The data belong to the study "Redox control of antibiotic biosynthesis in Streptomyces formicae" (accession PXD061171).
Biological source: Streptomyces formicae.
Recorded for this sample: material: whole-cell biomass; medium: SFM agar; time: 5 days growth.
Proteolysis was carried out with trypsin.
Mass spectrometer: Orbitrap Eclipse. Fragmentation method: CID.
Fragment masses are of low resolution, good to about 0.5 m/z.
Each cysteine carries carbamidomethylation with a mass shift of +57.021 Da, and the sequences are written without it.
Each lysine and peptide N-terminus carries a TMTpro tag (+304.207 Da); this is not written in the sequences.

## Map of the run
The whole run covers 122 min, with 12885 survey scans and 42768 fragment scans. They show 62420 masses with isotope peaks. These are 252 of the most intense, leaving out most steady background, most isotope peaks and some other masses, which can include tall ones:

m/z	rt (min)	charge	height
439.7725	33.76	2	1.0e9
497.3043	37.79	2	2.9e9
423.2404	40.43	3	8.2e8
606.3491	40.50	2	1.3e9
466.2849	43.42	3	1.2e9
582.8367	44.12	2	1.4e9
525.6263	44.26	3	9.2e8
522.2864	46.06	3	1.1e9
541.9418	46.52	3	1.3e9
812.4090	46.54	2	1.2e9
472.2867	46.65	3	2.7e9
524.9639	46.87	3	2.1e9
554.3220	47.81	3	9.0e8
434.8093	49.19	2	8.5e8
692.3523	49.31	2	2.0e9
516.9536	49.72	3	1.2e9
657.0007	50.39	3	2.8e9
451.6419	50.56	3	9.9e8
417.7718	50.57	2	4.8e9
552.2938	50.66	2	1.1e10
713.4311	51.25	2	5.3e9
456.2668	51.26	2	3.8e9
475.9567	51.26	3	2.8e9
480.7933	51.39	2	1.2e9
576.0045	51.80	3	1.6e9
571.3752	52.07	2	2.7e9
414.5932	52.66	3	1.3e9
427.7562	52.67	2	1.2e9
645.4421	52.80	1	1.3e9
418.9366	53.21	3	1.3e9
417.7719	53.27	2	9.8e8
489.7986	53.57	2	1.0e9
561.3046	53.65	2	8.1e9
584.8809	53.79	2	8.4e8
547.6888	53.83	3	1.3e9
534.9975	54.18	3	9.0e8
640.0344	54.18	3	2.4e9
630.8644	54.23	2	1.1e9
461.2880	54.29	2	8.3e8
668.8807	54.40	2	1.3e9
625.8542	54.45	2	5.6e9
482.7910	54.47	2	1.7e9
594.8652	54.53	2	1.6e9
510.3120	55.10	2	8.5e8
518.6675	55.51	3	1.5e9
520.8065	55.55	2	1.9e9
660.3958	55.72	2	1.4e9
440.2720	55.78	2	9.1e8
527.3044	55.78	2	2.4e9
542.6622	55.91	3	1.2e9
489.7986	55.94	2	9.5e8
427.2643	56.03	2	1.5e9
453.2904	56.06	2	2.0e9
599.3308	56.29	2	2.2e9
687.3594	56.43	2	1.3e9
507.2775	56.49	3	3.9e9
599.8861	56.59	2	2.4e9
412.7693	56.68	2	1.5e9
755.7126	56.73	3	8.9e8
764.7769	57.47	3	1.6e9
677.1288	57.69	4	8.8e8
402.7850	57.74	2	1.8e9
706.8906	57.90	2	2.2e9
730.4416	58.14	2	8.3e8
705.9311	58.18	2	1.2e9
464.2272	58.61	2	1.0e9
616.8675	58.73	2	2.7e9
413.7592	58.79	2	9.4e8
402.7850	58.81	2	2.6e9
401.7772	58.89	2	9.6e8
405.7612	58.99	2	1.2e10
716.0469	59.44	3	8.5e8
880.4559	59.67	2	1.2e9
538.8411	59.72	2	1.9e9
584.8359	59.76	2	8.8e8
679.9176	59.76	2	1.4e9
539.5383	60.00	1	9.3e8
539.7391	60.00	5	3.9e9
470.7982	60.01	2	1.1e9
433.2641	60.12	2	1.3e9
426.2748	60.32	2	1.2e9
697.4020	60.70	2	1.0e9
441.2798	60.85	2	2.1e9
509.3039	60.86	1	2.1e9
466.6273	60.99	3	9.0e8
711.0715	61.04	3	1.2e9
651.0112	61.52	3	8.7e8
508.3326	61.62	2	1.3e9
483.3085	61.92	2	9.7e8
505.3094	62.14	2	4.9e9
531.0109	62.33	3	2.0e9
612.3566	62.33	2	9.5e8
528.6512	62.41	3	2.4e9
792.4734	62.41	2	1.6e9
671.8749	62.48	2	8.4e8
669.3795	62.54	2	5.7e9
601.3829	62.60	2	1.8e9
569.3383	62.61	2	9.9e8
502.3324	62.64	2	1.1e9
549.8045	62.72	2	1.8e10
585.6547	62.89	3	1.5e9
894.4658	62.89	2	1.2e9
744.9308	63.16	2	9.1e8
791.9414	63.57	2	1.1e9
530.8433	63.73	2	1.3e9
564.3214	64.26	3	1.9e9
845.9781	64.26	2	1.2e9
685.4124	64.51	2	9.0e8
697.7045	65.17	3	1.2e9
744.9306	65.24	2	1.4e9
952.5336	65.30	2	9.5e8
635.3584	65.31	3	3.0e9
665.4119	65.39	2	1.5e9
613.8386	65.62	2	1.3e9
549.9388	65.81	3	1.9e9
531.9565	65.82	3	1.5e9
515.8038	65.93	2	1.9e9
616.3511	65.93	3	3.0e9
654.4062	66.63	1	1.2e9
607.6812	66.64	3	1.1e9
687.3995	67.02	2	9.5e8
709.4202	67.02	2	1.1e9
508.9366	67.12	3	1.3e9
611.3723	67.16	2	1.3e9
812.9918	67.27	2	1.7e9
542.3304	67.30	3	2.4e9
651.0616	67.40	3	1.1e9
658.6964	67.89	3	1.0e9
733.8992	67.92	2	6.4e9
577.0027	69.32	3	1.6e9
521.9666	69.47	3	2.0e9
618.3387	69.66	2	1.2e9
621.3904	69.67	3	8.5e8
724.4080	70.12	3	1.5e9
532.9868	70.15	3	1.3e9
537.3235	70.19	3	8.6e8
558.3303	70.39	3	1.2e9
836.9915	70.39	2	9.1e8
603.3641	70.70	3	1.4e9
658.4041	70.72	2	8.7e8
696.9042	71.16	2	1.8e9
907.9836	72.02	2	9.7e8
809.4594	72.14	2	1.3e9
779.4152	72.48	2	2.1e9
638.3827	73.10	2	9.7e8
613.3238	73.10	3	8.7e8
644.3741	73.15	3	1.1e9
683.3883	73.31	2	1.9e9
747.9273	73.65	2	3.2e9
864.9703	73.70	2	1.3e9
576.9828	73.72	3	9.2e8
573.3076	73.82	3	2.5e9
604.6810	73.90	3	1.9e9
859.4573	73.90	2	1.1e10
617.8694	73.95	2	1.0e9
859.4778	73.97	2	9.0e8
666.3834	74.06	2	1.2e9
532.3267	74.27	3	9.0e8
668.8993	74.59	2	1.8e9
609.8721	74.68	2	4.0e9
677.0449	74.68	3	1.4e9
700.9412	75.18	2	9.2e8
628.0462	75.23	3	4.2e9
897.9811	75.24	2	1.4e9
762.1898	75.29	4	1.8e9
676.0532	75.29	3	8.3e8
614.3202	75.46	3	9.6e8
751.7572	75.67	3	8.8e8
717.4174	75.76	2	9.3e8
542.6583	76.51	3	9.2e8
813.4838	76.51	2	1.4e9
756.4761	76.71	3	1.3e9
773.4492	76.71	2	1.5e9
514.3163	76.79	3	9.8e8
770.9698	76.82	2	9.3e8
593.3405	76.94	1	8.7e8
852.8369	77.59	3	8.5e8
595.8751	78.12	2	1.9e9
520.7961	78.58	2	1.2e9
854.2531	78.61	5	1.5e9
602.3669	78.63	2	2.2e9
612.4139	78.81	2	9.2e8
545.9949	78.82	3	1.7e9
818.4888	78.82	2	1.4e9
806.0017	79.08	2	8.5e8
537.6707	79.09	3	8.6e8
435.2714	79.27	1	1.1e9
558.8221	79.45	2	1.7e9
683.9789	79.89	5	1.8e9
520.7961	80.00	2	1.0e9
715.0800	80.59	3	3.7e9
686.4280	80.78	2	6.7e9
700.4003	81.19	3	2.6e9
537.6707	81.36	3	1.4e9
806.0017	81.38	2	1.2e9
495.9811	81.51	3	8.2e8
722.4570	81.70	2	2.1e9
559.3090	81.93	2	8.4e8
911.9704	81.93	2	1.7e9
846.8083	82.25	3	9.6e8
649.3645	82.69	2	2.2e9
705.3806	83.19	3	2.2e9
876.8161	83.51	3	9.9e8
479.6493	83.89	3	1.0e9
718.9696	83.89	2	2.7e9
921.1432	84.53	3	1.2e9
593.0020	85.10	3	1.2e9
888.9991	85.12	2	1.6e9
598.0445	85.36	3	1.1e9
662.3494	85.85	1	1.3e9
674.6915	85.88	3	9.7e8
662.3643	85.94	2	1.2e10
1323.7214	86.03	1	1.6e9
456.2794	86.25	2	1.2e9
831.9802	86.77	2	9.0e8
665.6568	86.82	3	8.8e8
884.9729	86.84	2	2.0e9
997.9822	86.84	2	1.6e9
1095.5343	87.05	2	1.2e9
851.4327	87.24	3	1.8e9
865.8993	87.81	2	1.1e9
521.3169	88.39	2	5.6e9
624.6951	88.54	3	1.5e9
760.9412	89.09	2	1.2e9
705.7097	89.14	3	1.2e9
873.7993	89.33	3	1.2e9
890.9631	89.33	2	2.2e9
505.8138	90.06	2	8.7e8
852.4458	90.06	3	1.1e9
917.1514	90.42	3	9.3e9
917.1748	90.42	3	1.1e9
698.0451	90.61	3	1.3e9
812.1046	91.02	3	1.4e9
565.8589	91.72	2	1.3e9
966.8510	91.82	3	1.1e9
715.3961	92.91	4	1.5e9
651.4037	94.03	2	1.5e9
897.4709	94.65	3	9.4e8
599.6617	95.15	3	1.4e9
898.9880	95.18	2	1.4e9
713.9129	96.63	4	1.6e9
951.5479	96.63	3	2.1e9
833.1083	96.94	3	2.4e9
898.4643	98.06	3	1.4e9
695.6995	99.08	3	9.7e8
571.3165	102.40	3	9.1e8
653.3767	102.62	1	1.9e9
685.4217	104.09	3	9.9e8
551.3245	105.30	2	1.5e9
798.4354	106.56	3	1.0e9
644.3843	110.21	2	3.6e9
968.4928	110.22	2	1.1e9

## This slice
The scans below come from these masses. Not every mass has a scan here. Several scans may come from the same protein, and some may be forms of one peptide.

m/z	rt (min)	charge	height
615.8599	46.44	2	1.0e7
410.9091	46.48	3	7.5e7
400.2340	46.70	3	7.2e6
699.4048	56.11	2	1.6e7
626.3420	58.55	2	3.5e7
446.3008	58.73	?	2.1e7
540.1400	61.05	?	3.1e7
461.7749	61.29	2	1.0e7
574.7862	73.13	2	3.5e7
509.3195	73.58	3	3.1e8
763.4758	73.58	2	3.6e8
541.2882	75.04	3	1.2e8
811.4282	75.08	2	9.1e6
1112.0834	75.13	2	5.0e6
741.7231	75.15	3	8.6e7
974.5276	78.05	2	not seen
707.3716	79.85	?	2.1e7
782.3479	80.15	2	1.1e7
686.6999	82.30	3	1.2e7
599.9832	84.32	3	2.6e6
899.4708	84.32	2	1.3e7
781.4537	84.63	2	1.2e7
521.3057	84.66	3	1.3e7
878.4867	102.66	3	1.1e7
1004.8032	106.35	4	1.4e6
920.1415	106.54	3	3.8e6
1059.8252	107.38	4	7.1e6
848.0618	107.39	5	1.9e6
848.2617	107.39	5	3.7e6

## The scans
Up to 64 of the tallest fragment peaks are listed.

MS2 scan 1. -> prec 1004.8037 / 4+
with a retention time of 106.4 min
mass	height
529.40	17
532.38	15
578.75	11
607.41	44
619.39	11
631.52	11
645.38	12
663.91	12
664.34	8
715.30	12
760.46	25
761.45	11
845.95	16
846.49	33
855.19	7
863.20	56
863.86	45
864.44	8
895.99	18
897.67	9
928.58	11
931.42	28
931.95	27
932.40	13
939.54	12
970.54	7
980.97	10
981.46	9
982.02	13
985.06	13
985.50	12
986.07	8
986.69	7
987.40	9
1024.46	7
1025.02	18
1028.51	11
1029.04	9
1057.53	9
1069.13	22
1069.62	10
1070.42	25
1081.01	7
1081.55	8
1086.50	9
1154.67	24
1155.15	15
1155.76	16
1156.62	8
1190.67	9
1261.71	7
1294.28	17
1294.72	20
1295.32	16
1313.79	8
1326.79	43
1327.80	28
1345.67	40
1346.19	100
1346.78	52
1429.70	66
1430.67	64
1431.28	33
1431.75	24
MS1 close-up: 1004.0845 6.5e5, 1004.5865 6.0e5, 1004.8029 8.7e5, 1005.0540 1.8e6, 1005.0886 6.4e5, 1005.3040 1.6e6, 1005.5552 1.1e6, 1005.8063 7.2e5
Leading candidate: AAVVDPEAVGLPLTAFISVKPFDPSAPDDIAER
ID confidence: probable, 90%
Peak labels: 607.41: b10^2+; 645.38: b4; 760.46: b5; 761.45: b5 13C; 855.19: b15^2+; 897.67: y22^3+; 928.58: b16^2+; 985.06: b17^2+; 987.40: y25^3+; 1025.02: y16^2+; 1028.51: b18^2+; 1057.53: b8; 1070.42: y10; 1081.55: y17^2+; 1086.50: y28^3+; 1154.67: y18^2+; 1294.72: b20^2+; 1326.79: b11; 1327.80: b11 13C; 1346.19: y22^2+; 1429.70: y13; 1430.67: y13 13C

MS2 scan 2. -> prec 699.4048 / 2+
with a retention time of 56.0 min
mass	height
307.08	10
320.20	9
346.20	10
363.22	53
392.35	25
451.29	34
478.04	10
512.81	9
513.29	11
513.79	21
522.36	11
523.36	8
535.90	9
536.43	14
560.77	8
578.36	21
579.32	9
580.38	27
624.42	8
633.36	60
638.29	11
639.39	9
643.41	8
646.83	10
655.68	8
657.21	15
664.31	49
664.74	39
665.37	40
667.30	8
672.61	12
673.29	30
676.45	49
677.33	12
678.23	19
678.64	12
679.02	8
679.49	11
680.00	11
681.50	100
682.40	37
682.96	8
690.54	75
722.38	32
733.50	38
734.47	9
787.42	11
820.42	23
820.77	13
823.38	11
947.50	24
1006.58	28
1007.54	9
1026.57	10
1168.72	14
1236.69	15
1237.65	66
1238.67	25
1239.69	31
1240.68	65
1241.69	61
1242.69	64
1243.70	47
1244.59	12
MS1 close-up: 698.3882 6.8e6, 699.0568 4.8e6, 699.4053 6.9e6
Leading candidate: SWSGPGAK
ID confidence: confident, 99%
Peak labels: 392.35: b1; 451.29: y1; 522.36: y2; 578.36: b2; 676.45: y4; 677.33: y4 13C; 690.54: precursor-H2O^2+; 722.38: b4; 733.50: y5; 734.47: y5 13C; 820.42: y6; 947.50: b7; 1006.58: y7; 1007.54: y7 13C

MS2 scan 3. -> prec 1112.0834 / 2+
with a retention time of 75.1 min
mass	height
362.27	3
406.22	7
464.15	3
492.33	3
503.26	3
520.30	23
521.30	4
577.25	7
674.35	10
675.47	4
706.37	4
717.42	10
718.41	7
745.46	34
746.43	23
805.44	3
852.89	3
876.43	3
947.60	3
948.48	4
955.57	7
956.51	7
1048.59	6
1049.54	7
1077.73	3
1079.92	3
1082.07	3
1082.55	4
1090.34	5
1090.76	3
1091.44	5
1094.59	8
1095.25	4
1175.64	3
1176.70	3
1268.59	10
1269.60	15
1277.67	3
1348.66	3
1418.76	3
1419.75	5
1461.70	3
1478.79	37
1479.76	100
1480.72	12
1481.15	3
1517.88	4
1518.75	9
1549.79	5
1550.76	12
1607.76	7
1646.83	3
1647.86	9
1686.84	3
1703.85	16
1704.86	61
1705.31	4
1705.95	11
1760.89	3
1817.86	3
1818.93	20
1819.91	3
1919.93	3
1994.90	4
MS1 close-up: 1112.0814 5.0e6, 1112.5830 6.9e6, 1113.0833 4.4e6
Leading candidate: TNPGAPLGYTAAVELSSDR
ID confidence: confident, 99%
Peak labels: 406.22: b1; 464.15: y4; 492.33: a2; 503.26: b2-NH3; 520.30: b2; 521.30: b2 13C; 577.25: y5; 674.35: b4; 675.47: b4 13C; 706.37: y6; 717.42: a5; 745.46: b5; 805.44: y7; 876.43: y8; 947.60: y9; 955.57: b7; 1048.59: y10; 1175.64: b9; 1268.59: y12; 1418.76: b12; 1461.70: y14-NH3; 1478.79: y14; 1517.88: b13; 1549.79: y15; 1646.83: b14; 1686.84: y17-NH3; 1703.85: y17; 1817.86: y18; 1818.93: a16

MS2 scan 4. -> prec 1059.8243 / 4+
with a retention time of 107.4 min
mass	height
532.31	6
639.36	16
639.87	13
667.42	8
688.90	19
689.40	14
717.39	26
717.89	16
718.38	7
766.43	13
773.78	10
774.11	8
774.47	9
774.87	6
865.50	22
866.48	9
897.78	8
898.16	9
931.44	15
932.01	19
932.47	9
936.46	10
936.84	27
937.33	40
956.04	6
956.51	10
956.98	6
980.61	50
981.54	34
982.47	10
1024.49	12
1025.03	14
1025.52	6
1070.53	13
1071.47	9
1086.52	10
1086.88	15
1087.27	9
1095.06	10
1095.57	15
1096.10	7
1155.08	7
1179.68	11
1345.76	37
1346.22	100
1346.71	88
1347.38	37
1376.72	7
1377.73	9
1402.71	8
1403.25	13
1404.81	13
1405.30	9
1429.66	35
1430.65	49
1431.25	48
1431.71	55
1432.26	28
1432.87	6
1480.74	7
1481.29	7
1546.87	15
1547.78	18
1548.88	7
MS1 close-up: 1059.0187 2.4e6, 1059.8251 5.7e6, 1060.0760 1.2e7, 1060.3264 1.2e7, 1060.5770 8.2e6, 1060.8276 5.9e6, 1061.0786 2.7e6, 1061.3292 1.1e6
Compared with scan 1, the neutral mass is about 220.08 Da heavier. Recurring here: that scan's y10, y13, y18^2+, y22^2+ and y22^3+. Shifted by that mass, divided by the ion's charge: that scan's b4 to 865.50 (b6 here), b5 to 980.61 (b7 here), b10^2+ to 717.39 (b12^2+ here), b11 to 1546.87 (b13 here), b17^2+ to 1095.57 (b19^2+ here).
Leading candidate: GYAAVVDPEAVGLPLTAFISVKPFDPSAPDDIAER
ID confidence: probable, 90%
Peak labels: 639.36: a4 or b10^2+; 667.42: b4; 688.90: b11^2+; 717.39: b12^2+; 766.43: b5; 774.11: b13^2+; 865.50: b6; 866.48: b6 13C; 897.78: y22^3+; 931.44: y14^2+; 956.04: b17-H2O^2+; 980.61: b7; 981.54: b7 13C; 1070.53: y10; 1071.47: y10 13C; 1095.57: b19^2+; 1155.08: y18^2+; 1346.22: y22^2+; 1376.72: b11; 1402.71: y23^2+; 1404.81: b22^2+; 1429.66: y13; 1430.65: y24^2+; 1480.74: y25^2+; 1546.87: b13

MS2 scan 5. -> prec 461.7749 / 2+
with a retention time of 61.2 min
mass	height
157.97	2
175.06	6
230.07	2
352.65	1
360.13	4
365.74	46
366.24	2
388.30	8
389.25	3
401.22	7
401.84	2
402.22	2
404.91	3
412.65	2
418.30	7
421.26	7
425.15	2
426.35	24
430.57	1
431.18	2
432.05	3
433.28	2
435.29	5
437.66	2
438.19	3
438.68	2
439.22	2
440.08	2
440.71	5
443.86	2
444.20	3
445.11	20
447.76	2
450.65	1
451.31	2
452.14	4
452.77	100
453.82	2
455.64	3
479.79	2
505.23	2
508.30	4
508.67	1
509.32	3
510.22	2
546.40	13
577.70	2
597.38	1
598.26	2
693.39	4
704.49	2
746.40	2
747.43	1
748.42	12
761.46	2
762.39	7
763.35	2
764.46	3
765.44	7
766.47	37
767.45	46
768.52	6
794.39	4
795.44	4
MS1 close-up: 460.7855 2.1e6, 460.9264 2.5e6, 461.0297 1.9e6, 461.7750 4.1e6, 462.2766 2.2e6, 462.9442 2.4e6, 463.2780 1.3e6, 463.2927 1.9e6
Leading candidate: no peptide assigned

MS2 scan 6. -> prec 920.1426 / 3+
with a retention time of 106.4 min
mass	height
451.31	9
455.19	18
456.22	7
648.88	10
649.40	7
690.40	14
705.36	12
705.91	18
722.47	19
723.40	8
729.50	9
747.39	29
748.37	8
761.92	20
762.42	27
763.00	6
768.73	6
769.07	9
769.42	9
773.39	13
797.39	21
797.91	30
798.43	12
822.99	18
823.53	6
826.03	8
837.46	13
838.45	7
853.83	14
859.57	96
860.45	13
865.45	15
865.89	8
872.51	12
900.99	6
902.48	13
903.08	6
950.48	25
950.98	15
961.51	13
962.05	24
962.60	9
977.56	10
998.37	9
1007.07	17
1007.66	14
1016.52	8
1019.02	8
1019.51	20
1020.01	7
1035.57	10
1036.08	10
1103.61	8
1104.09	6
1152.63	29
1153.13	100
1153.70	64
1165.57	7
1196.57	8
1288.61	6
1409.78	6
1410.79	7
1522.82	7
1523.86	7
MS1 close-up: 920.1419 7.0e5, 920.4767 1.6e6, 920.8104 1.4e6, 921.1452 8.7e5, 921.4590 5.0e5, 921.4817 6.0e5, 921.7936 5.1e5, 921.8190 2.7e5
Leading candidate: FTSQAASGLEIIANDVDPAVSTTF
ID confidence: probable, 90%
Peak labels: 455.19: y4; 456.22: y4 13C; 722.47: y7; 723.40: y7 13C; 762.42: b12^2+; 797.91: b13^2+; 837.46: y8; 838.45: y8 13C; 903.08: b15-H2O^2+; 961.51: b16^2+; 1019.51: b17^2+; 1152.63: b20^2+; 1165.57: y11; 1409.78: b11; 1522.82: b12; 1523.86: b12 13C

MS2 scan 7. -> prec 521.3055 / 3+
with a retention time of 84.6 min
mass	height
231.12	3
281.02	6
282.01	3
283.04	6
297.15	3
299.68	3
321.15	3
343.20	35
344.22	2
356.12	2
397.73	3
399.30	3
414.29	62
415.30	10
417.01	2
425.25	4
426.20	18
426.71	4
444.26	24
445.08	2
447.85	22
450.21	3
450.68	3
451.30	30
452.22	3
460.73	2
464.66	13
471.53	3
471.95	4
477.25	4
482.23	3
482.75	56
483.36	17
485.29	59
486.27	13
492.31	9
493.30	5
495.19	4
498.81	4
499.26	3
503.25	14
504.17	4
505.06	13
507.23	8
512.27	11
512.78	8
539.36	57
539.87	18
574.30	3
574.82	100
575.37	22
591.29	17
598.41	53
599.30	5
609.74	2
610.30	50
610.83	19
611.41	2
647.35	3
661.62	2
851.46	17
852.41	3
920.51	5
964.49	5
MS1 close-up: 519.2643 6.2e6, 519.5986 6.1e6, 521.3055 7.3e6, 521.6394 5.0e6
Leading candidate: AAEAFGLLAAPAR
ID confidence: confident, 99%
Peak labels: 299.68: y6^2+; 343.20: y3; 414.29: y4; 415.30: y4 13C; 426.20: b6^2+; 482.75: b7^2+; 485.29: y5; 486.27: y5 13C; 539.36: b8^2+; 574.82: b9^2+; 598.41: y6; 599.30: y6 13C; 610.30: b10^2+; 647.35: b4; 851.46: b6; 852.41: b6 13C; 964.49: b7

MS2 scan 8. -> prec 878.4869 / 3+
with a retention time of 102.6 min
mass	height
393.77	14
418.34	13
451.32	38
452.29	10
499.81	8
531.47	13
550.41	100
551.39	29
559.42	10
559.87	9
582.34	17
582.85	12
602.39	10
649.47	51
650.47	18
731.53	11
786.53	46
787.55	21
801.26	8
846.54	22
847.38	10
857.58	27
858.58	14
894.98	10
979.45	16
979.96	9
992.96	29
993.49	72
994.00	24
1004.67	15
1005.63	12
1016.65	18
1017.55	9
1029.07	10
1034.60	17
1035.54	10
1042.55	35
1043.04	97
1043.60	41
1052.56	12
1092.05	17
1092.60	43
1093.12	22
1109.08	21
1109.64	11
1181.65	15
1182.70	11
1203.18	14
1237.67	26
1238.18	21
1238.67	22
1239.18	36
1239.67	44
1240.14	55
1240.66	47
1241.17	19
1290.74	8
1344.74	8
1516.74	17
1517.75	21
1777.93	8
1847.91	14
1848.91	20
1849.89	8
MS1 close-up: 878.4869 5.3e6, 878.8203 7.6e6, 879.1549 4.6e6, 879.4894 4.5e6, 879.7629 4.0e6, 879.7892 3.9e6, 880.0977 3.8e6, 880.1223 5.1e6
Leading candidate: LLAEDSTFYGDLFAHVVK
ID confidence: confident, 99%
Peak labels: 393.77: y4^2+; 418.34: b1; 451.32: y1; 452.29: y1 13C; 531.47: b2; 550.41: y2; 551.39: y2 13C; 559.42: y7^2+; 602.39: b3; 649.47: y3; 650.47: y3 13C; 731.53: b4; 786.53: y4; 787.55: y4 13C; 846.54: b5; 847.38: b5 13C; 857.58: y5; 858.58: y5 13C; 894.98: y13^2+; 993.49: b15^2+; 1004.67: y6; 1005.63: y6 13C; 1016.65: y15^2+ or b7-H2O; 1034.60: b7; 1035.54: b7 13C; 1043.04: b16^2+; 1092.05: b17^2+; 1181.65: b8; 1182.70: b8 13C; 1344.74: b9; 1516.74: b11; 1847.91: b14

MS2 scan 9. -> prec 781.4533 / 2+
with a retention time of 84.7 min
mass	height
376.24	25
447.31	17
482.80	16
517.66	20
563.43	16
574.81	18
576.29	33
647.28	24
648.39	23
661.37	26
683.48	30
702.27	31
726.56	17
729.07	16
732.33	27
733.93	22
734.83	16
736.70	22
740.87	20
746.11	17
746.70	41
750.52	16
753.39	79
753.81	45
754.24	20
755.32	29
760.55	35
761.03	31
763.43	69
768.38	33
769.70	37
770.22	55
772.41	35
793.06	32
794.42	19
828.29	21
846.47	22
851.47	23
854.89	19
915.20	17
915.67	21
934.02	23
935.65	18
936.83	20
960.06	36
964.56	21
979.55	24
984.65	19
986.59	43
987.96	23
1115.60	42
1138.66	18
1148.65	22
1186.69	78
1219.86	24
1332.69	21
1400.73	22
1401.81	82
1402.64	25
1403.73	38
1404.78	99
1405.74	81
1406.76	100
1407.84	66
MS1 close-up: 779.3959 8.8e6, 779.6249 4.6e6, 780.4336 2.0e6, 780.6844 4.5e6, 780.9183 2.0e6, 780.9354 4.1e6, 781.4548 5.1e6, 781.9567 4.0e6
The same neutral mass as scan 7, at another charge and at about the same time. The peaks in common include that scan's b4, b6 and b7.
Leading candidate: AAEAFGLLAAPAR
ID confidence: confident, 99%
Peak labels: 376.24: b1; 447.31: b2; 576.29: b3; 647.28: b4; 768.38: y8; 772.41: precursor-H2O^2+; 794.42: b5; 851.47: b6; 915.67: y9; 964.56: b7; 986.59: y10; 1115.60: y11; 1148.65: b9; 1186.69: y12

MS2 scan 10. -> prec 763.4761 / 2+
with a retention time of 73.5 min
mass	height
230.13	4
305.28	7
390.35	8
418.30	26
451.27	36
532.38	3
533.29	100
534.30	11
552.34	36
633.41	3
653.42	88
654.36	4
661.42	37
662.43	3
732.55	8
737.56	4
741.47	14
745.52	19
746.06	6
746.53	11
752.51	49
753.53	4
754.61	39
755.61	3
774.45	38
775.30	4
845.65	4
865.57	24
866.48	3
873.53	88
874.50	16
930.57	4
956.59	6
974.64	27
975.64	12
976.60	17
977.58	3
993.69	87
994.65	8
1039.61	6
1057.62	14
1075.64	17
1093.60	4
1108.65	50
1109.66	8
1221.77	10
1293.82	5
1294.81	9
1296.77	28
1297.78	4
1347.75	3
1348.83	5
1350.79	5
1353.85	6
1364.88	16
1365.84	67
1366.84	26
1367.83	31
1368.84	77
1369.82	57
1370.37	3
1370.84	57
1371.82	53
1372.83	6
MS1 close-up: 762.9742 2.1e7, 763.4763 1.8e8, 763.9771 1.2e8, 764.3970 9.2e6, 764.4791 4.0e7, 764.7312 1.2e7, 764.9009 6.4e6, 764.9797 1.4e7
Leading candidate: LDQLVTTK
ID confidence: confident, 99%
Peak labels: 390.35: a1; 418.30: b1; 451.27: y1; 533.29: b2; 534.30: b2 13C; 552.34: y2; 633.41: a3; 653.42: y3; 654.36: y3 13C; 661.42: b3; 662.43: b3 13C; 752.51: y4; 753.53: y4 13C; 754.61: precursor-H2O^2+; 774.45: b4; 775.30: b4 13C; 865.57: y5; 866.48: y5 13C; 873.53: b5; 874.50: b5 13C; 956.59: b6-H2O; 974.64: b6; 976.60: y6-NH3; 977.58: y6-NH3 13C; 993.69: y6; 994.65: y6 13C; 1057.62: b7-H2O; 1075.64: b7; 1108.65: y7; 1109.66: y7 13C

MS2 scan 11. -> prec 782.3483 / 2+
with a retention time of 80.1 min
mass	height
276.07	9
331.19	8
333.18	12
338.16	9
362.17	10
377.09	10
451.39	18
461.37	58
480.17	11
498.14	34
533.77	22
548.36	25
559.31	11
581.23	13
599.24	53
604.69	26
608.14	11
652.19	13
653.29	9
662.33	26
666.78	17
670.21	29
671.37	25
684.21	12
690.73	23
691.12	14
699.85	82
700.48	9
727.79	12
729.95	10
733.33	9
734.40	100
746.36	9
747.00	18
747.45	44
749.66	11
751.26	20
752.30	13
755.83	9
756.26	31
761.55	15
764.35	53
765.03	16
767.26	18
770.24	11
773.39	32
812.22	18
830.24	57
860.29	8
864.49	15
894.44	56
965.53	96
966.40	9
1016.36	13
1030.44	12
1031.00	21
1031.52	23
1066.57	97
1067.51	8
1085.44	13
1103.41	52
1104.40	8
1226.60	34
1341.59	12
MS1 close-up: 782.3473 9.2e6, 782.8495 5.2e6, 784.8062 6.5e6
Leading candidate: GVSWCATCDGF
ID confidence: confident, 99%
Peak labels: 338.16: y3; 362.17: b1; 461.37: b2; 480.17: y4-H2O; 498.14: y4; 548.36: b3; 581.23: y5-H2O; 599.24: y5; 670.21: y6; 734.40: b4; 773.39: precursor-H2O^2+; 830.24: y7; 894.44: b5; 965.53: b6; 966.40: b6 13C; 1016.36: y8; 1066.57: b7; 1067.51: b7 13C; 1085.44: y9-H2O; 1103.41: y9; 1104.40: y9 13C; 1226.60: b8; 1341.59: b9

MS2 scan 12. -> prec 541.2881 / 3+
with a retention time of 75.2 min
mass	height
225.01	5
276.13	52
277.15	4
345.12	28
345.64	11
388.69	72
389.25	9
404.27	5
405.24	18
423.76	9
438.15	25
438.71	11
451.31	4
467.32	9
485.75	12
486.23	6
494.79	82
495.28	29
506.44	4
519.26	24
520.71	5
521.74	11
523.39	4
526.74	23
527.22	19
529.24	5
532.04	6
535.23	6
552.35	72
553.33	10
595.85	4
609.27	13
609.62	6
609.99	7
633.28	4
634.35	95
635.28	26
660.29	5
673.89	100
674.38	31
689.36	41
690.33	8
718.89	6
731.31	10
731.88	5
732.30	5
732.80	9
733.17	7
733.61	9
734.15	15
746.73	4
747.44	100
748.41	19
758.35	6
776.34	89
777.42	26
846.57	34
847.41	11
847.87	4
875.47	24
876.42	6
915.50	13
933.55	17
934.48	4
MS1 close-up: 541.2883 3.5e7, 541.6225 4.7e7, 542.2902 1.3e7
Leading candidate: VDDIVSHFETR
ID confidence: confident, 99%
Peak labels: 276.13: y2; 345.12: y5^2+; 388.69: y6^2+; 404.27: b1; 405.24: y3; 423.76: b5^2+; 438.15: y7^2+; 467.32: b6^2+; 485.75: y8-H2O^2+; 494.79: y8^2+; 519.26: b2; 552.35: y4 or y9^2+; 609.27: b8^2+; 634.35: b3; 635.28: b3 13C; 673.89: b9^2+; 689.36: y5; 690.33: y5 13C; 747.44: b4; 748.41: b4 13C; 758.35: y6-H2O; 776.34: y6; 777.42: y6 13C; 846.57: b5; 847.41: b5 13C; 875.47: y7; 876.42: y7 13C; 915.50: b6-H2O; 933.55: b6; 934.48: b6 13C

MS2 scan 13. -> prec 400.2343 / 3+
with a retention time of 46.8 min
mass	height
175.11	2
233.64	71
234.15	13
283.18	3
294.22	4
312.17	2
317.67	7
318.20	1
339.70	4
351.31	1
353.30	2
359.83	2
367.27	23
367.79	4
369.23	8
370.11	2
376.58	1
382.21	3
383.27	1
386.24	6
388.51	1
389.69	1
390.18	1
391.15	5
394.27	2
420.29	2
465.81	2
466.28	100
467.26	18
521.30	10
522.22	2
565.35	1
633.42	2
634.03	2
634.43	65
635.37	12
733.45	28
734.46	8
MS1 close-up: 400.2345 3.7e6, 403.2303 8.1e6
Leading candidate: TDLVPGHR
ID confidence: confident, 99%
Peak labels: 175.11: y1; 233.64: y4^2+; 283.18: y5^2+; 294.22: y2-H2O; 339.70: y6^2+; 367.27: b4^2+; 369.23: y3; 370.11: y3 13C; 394.27: precursor-H2O^3+; 466.28: y4; 467.26: y4 13C; 521.30: b2; 522.22: b2 13C; 565.35: y5; 634.43: b3; 635.37: b3 13C; 733.45: b4; 734.46: b4 13C

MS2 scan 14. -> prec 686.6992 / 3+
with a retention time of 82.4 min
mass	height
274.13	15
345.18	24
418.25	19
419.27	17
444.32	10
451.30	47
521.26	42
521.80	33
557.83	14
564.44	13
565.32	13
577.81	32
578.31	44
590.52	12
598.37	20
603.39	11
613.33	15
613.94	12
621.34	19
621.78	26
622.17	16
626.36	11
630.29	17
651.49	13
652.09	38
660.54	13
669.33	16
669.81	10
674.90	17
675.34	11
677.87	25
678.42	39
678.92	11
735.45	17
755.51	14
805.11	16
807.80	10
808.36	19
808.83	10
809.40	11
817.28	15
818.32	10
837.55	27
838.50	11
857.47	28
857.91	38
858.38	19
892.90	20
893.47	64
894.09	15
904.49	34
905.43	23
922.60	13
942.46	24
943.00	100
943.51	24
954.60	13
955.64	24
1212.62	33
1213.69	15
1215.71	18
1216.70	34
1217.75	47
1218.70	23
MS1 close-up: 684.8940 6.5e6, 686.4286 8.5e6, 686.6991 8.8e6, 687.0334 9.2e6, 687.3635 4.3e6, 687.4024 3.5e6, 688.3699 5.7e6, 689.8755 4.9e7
Leading candidate: VQAYAFGLSEDEVAVR
ID confidence: probable, 90%
Peak labels: 274.13: y2; 345.18: y3; 444.32: y4; 578.31: b8^2+; 603.39: b3; 621.78: b9^2+; 807.80: b12^2+; 817.28: y7; 837.55: b5; 838.50: b5 13C; 857.91: b13^2+; 892.90: b14^2+; 904.49: y8; 905.43: y8 13C; 942.46: b15^2+

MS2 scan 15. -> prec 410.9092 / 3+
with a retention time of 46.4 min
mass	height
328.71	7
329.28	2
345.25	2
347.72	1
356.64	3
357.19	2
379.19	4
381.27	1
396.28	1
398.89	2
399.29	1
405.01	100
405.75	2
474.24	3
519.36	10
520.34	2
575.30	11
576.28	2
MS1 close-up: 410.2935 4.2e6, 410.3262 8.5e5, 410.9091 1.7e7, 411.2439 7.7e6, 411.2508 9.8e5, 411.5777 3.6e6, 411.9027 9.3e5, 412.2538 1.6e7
Leading candidate: TLHTELGR
ID confidence: confident, 99%
Peak labels: 328.71: b3^2+; 345.25: y3; 356.64: y6^2+; 379.19: b4^2+; 405.01: precursor-H2O^3+; 474.24: y4; 519.36: b2; 520.34: b2 13C; 575.30: y5; 576.28: y5 13C

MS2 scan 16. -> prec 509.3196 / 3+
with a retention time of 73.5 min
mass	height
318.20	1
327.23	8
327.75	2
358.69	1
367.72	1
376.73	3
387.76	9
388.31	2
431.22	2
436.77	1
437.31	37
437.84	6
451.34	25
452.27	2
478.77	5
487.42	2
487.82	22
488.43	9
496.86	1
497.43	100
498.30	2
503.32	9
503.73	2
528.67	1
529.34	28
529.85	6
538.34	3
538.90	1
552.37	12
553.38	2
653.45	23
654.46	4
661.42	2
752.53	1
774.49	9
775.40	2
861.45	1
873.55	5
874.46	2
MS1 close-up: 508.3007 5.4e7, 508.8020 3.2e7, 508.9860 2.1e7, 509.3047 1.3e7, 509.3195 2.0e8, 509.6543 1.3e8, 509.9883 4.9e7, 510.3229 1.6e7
Same neutral mass as scan 10, in a different charge state and at about the same time. Recurring here: scan 10's b3, b4, b5, y1, y2, y3 and y4.
Leading candidate: LDQLVTTK
ID confidence: confident, 99%
Peak labels: 327.23: y3^2+; 376.73: y4^2+; 387.76: b4^2+; 437.31: b5^2+; 451.34: y1; 452.27: y1 13C; 478.77: b6-H2O^2+; 487.82: b6^2+; 497.43: y6^2+; 503.32: precursor-H2O^3+; 529.34: b7-H2O^2+; 538.34: b7^2+; 552.37: y2; 553.38: y2 13C; 653.45: y3; 654.46: y3 13C; 661.42: b3; 752.53: y4; 774.49: b4; 775.40: b4 13C; 873.55: b5; 874.46: b5 13C

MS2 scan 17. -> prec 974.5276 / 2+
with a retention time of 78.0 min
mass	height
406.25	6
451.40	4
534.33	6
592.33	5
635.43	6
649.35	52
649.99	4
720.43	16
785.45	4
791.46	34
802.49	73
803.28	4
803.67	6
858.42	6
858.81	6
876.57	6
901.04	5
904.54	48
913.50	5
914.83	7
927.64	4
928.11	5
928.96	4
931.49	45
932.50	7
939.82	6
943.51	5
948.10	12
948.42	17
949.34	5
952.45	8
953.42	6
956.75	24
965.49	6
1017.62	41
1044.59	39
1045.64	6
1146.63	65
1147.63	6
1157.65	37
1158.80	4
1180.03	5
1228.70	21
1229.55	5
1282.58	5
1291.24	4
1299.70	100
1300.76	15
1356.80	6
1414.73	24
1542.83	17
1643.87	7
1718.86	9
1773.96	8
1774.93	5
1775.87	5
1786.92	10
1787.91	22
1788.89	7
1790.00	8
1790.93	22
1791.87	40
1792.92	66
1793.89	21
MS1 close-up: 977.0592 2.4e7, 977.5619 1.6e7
Leading candidate: TQDAALIEPLSCAVR
ID confidence: confident, 99%
Peak labels: 406.25: b1; 534.33: b2; 592.33: y5; 649.35: b3; 720.43: b4; 785.45: y7-NH3; 791.46: b5; 802.49: y7; 876.57: a6; 904.54: b6; 913.50: y8-H2O; 931.49: y8; 932.50: y8 13C; 965.49: precursor-H2O^2+; 1017.62: b7; 1044.59: y9; 1045.64: y9 13C; 1146.63: b8; 1147.63: b8 13C; 1157.65: y10; 1158.80: y10 13C; 1228.70: y11; 1229.55: y11 13C; 1299.70: y12; 1300.76: y12 13C; 1356.80: b10; 1414.73: y13; 1542.83: y14; 1773.96: b14; 1774.93: b14 13C

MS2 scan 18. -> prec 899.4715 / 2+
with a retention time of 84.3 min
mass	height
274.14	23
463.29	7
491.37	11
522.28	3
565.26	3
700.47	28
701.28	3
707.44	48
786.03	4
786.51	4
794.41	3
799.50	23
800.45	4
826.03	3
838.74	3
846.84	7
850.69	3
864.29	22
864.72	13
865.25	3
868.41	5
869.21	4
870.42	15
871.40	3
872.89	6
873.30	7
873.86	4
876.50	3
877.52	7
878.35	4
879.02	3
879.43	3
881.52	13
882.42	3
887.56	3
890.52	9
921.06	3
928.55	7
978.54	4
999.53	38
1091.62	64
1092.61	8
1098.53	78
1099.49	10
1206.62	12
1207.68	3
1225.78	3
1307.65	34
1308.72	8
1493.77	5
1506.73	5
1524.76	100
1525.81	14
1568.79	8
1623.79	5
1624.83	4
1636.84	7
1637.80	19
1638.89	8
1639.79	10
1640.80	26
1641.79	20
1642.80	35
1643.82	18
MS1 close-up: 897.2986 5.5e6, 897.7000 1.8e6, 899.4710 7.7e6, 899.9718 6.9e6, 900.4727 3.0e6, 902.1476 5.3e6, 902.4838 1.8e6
Leading candidate: WTDYEVPTLDVR
ID confidence: confident, 98%
Peak labels: 274.14: y2; 463.29: a1; 491.37: b1; 700.47: y6; 701.28: y6 13C; 707.44: b3; 799.50: y7; 800.45: y7 13C; 870.42: b4; 871.40: b4 13C; 890.52: precursor-H2O^2+; 928.55: y8; 999.53: b5; 1091.62: y9; 1092.61: y9 13C; 1098.53: b6; 1099.49: b6 13C; 1206.62: y10; 1207.68: y10 13C; 1307.65: y11; 1308.72: y11 13C; 1506.73: b10-H2O; 1524.76: b10; 1525.81: b10 13C; 1623.79: b11; 1624.83: b11 13C

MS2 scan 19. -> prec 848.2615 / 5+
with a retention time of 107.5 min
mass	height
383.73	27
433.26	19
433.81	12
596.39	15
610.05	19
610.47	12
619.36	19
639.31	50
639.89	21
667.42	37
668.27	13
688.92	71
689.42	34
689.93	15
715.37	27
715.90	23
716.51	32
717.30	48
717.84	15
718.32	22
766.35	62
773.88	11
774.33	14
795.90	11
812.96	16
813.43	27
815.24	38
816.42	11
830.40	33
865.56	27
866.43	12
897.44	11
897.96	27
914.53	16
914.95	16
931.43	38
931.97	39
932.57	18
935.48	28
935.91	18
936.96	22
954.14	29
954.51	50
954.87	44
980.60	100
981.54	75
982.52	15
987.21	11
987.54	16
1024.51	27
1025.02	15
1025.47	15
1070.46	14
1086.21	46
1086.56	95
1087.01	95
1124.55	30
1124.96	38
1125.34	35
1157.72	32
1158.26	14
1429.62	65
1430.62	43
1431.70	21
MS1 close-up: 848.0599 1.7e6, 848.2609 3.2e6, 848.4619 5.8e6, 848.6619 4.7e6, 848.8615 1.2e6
Leading candidate: GYAAVVDPEAVGLPLTAFISVKPFDPSAPDDIAER via the M+1 peak
ID confidence: probable, 90%
Peak labels: 596.39: b3; 667.42: b4; 668.27: b4 13C; 766.35: b5; 815.24: y7; 816.42: y7 13C; 865.56: b6; 866.43: b6 13C; 931.43: y14^2+; 935.48: y23^3+; 954.51: y24^3+; 980.60: b7; 981.54: b7 13C; 987.54: y25^3+; 1024.51: y16^2+; 1070.46: y10; 1086.21: b19-H2O^2+ or y28^3+; 1124.96: y29^3+; 1157.72: y30^3+; 1429.62: y13; 1430.62: y13 13C

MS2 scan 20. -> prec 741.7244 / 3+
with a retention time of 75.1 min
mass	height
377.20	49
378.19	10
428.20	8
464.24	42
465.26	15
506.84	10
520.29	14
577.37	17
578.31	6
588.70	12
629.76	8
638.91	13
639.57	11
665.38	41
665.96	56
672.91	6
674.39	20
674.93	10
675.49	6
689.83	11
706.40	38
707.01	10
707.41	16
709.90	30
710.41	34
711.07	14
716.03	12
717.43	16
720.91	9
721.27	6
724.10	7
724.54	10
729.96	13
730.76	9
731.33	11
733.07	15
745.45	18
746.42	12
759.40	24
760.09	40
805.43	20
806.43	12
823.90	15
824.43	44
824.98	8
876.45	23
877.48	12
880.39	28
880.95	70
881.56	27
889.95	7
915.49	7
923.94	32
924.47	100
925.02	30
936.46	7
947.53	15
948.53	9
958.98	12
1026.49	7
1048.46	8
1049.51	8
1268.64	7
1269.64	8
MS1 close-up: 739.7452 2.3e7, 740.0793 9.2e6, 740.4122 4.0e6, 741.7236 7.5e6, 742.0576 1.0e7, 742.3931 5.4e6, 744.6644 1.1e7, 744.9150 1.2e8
Same neutral mass as scan 3, at another charge and at about the same time. Recurring here: scan 3's y4, y5, y6, y7, y8, y9, y10 and y12.
Leading candidate: TNPGAPLGYTAAVELSSDR
ID confidence: confident, 99%
Peak labels: 377.20: y3; 378.19: y3 13C; 464.24: y4; 465.26: y4 13C; 520.29: b2; 577.37: y5; 578.31: y5 13C; 638.91: b10^2+; 665.38: b11-H2O^2+; 674.39: b4; 706.40: y6; 709.90: b12^2+; 717.43: a5; 745.45: b5; 759.40: b13^2+; 805.43: y7; 806.43: y7 13C; 824.43: b14^2+; 876.45: y8; 877.48: y8 13C; 880.95: b15^2+; 924.47: b16^2+; 947.53: y9; 948.53: y9 13C; 1048.46: y10; 1268.64: y12

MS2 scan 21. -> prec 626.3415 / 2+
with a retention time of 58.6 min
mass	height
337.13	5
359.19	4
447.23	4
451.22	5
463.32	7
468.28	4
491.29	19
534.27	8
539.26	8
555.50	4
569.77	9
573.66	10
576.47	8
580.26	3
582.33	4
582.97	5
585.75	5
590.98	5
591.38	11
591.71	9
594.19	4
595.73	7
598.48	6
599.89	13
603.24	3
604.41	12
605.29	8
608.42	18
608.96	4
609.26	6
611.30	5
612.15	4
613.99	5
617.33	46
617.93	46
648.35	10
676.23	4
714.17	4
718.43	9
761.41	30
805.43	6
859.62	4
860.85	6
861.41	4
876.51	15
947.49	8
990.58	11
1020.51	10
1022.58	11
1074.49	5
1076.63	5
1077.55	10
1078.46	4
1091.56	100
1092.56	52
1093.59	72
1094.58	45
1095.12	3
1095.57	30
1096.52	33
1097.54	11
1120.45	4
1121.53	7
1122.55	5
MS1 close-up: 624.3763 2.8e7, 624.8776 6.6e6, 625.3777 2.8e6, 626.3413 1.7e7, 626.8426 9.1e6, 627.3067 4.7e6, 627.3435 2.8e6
Leading candidate: WLNSANSR
ID confidence: confident, 99%
Peak labels: 359.19: y3-NH3; 447.23: y4; 463.32: a1; 491.29: b1; 534.27: y5; 576.47: a2; 604.41: b2; 617.33: precursor-H2O^2+; 648.35: y6; 718.43: b3; 761.41: y7; 805.43: b4; 876.51: b5; 990.58: b6; 1077.55: b7; 1078.46: b7 13C

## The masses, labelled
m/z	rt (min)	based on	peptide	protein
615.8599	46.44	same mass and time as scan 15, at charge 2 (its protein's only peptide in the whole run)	TLHTELGR	non-specific serine/threonine protein kinase (A0ABY3WHC6) (rests on one peptide)
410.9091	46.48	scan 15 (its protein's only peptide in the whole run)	TLHTELGR	non-specific serine/threonine protein kinase (A0ABY3WHC6) (rests on one peptide)
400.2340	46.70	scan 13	TDLVPGHR	PAC2 family protein (A0A291Q5Z8)
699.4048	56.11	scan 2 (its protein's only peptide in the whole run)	SWSGPGAK	DUF3263 domain-containing protein (A0A291QB14) (rests on one peptide)
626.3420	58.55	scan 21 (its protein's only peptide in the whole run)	WLNSANSR	ABC transporter permease (A0A291QLN6) (rests on one peptide)
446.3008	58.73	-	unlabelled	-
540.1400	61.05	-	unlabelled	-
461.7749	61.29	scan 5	unlabelled	-
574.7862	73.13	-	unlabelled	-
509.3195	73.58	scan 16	LDQLVTTK	Type II toxin-antitoxin system VapB family antitoxin (A0ABY3WTW7)
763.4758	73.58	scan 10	LDQLVTTK	Type II toxin-antitoxin system VapB family antitoxin (A0ABY3WTW7)
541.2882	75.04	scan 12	VDDIVSHFETR	CobQ/CobB/MinD/ParA nucleotide binding domain-containing protein (A0A291QGF3)
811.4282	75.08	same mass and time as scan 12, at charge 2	VDDIVSHFETR	CobQ/CobB/MinD/ParA nucleotide binding domain-containing protein (A0A291QGF3)
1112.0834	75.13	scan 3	TNPGAPLGYTAAVELSSDR	CobQ/CobB/MinD/ParA nucleotide binding domain-containing protein (A0A291QGF3)
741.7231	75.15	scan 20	TNPGAPLGYTAAVELSSDR	CobQ/CobB/MinD/ParA nucleotide binding domain-containing protein (A0A291QGF3)
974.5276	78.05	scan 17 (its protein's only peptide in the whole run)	TQDAALIEPLSCAVR	2-deoxy-scyllo-inosamine dehydrogenase (A0A291Q4W5) (rests on one peptide)
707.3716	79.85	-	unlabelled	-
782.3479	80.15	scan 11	GVSWCATCDGF	Thioredoxin reductase (A0A291QBI7)
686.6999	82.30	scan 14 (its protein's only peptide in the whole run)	VQAYAFGLSEDEVAVR	Acetyltransferase (A0A291QGN0) (rests on one peptide)
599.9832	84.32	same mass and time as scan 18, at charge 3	WTDYEVPTLDVR	PAC2 family protein (A0A291Q5Z8)
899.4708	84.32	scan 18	WTDYEVPTLDVR	PAC2 family protein (A0A291Q5Z8)
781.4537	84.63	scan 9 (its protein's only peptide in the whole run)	AAEAFGLLAAPAR	Transcriptional regulator, ArsR family (A0A291QJ11) (rests on one peptide)
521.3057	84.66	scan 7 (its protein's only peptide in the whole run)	AAEAFGLLAAPAR	Transcriptional regulator, ArsR family (A0A291QJ11) (rests on one peptide)
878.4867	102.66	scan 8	LLAEDSTFYGDLFAHVVK	Type II toxin-antitoxin system VapB family antitoxin (A0ABY3WTW7)
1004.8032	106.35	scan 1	AAVVDPEAVGLPLTAFISVKPFDPSAPDDIAER	Leucine-responsive regulatory protein, regulator for leucine (Or lrp) regulon and high-affinity branched-chain amino acid transport system (A0A291Q3W3)
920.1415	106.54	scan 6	FTSQAASGLEIIANDVDPAVSTTF	CobQ/CobB/MinD/ParA nucleotide binding domain-containing protein (A0A291QGF3)
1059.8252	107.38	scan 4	GYAAVVDPEAVGLPLTAFISVKPFDPSAPDDIAER	Leucine-responsive regulatory protein, regulator for leucine (Or lrp) regulon and high-affinity branched-chain amino acid transport system (A0A291Q3W3)
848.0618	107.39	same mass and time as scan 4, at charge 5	GYAAVVDPEAVGLPLTAFISVKPFDPSAPDDIAER	Leucine-responsive regulatory protein, regulator for leucine (Or lrp) regulon and high-affinity branched-chain amino acid transport system (A0A291Q3W3)
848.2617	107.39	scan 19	GYAAVVDPEAVGLPLTAFISVKPFDPSAPDDIAER via the M+1 peak	Leucine-responsive regulatory protein, regulator for leucine (Or lrp) regulon and high-affinity branched-chain amino acid transport system (A0A291Q3W3)

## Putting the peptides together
- Scans 1, 4 and 19: 2 peptides of Leucine-responsive regulatory protein, regulator for leucine (Or lrp) regulon and high-affinity branched-chain amino acid transport system (KY5_1167c, A0A291Q3W3). These scans cover residues 49-83 of its 146 residues.
- Scans 3, 6, 12 and 20: 3 peptides of CobQ/CobB/MinD/ParA nucleotide binding domain-containing protein (KY5_5862c, A0A291QGF3). These scans cover residues 628-646, 768-791 and 882-892 of its 1094 residues.
- Scans 8, 10 and 16: 2 peptides of Type II toxin-antitoxin system VapB family antitoxin (J4032_35685, A0ABY3WTW7). These scans cover residues 33-40 and 48-65 of its 98 residues.
- Scans 13 and 18: 2 peptides of PAC2 family protein (KY5_1950c, A0A291Q5Z8). These scans cover residues 86-97 and 163-170 of its 312 residues.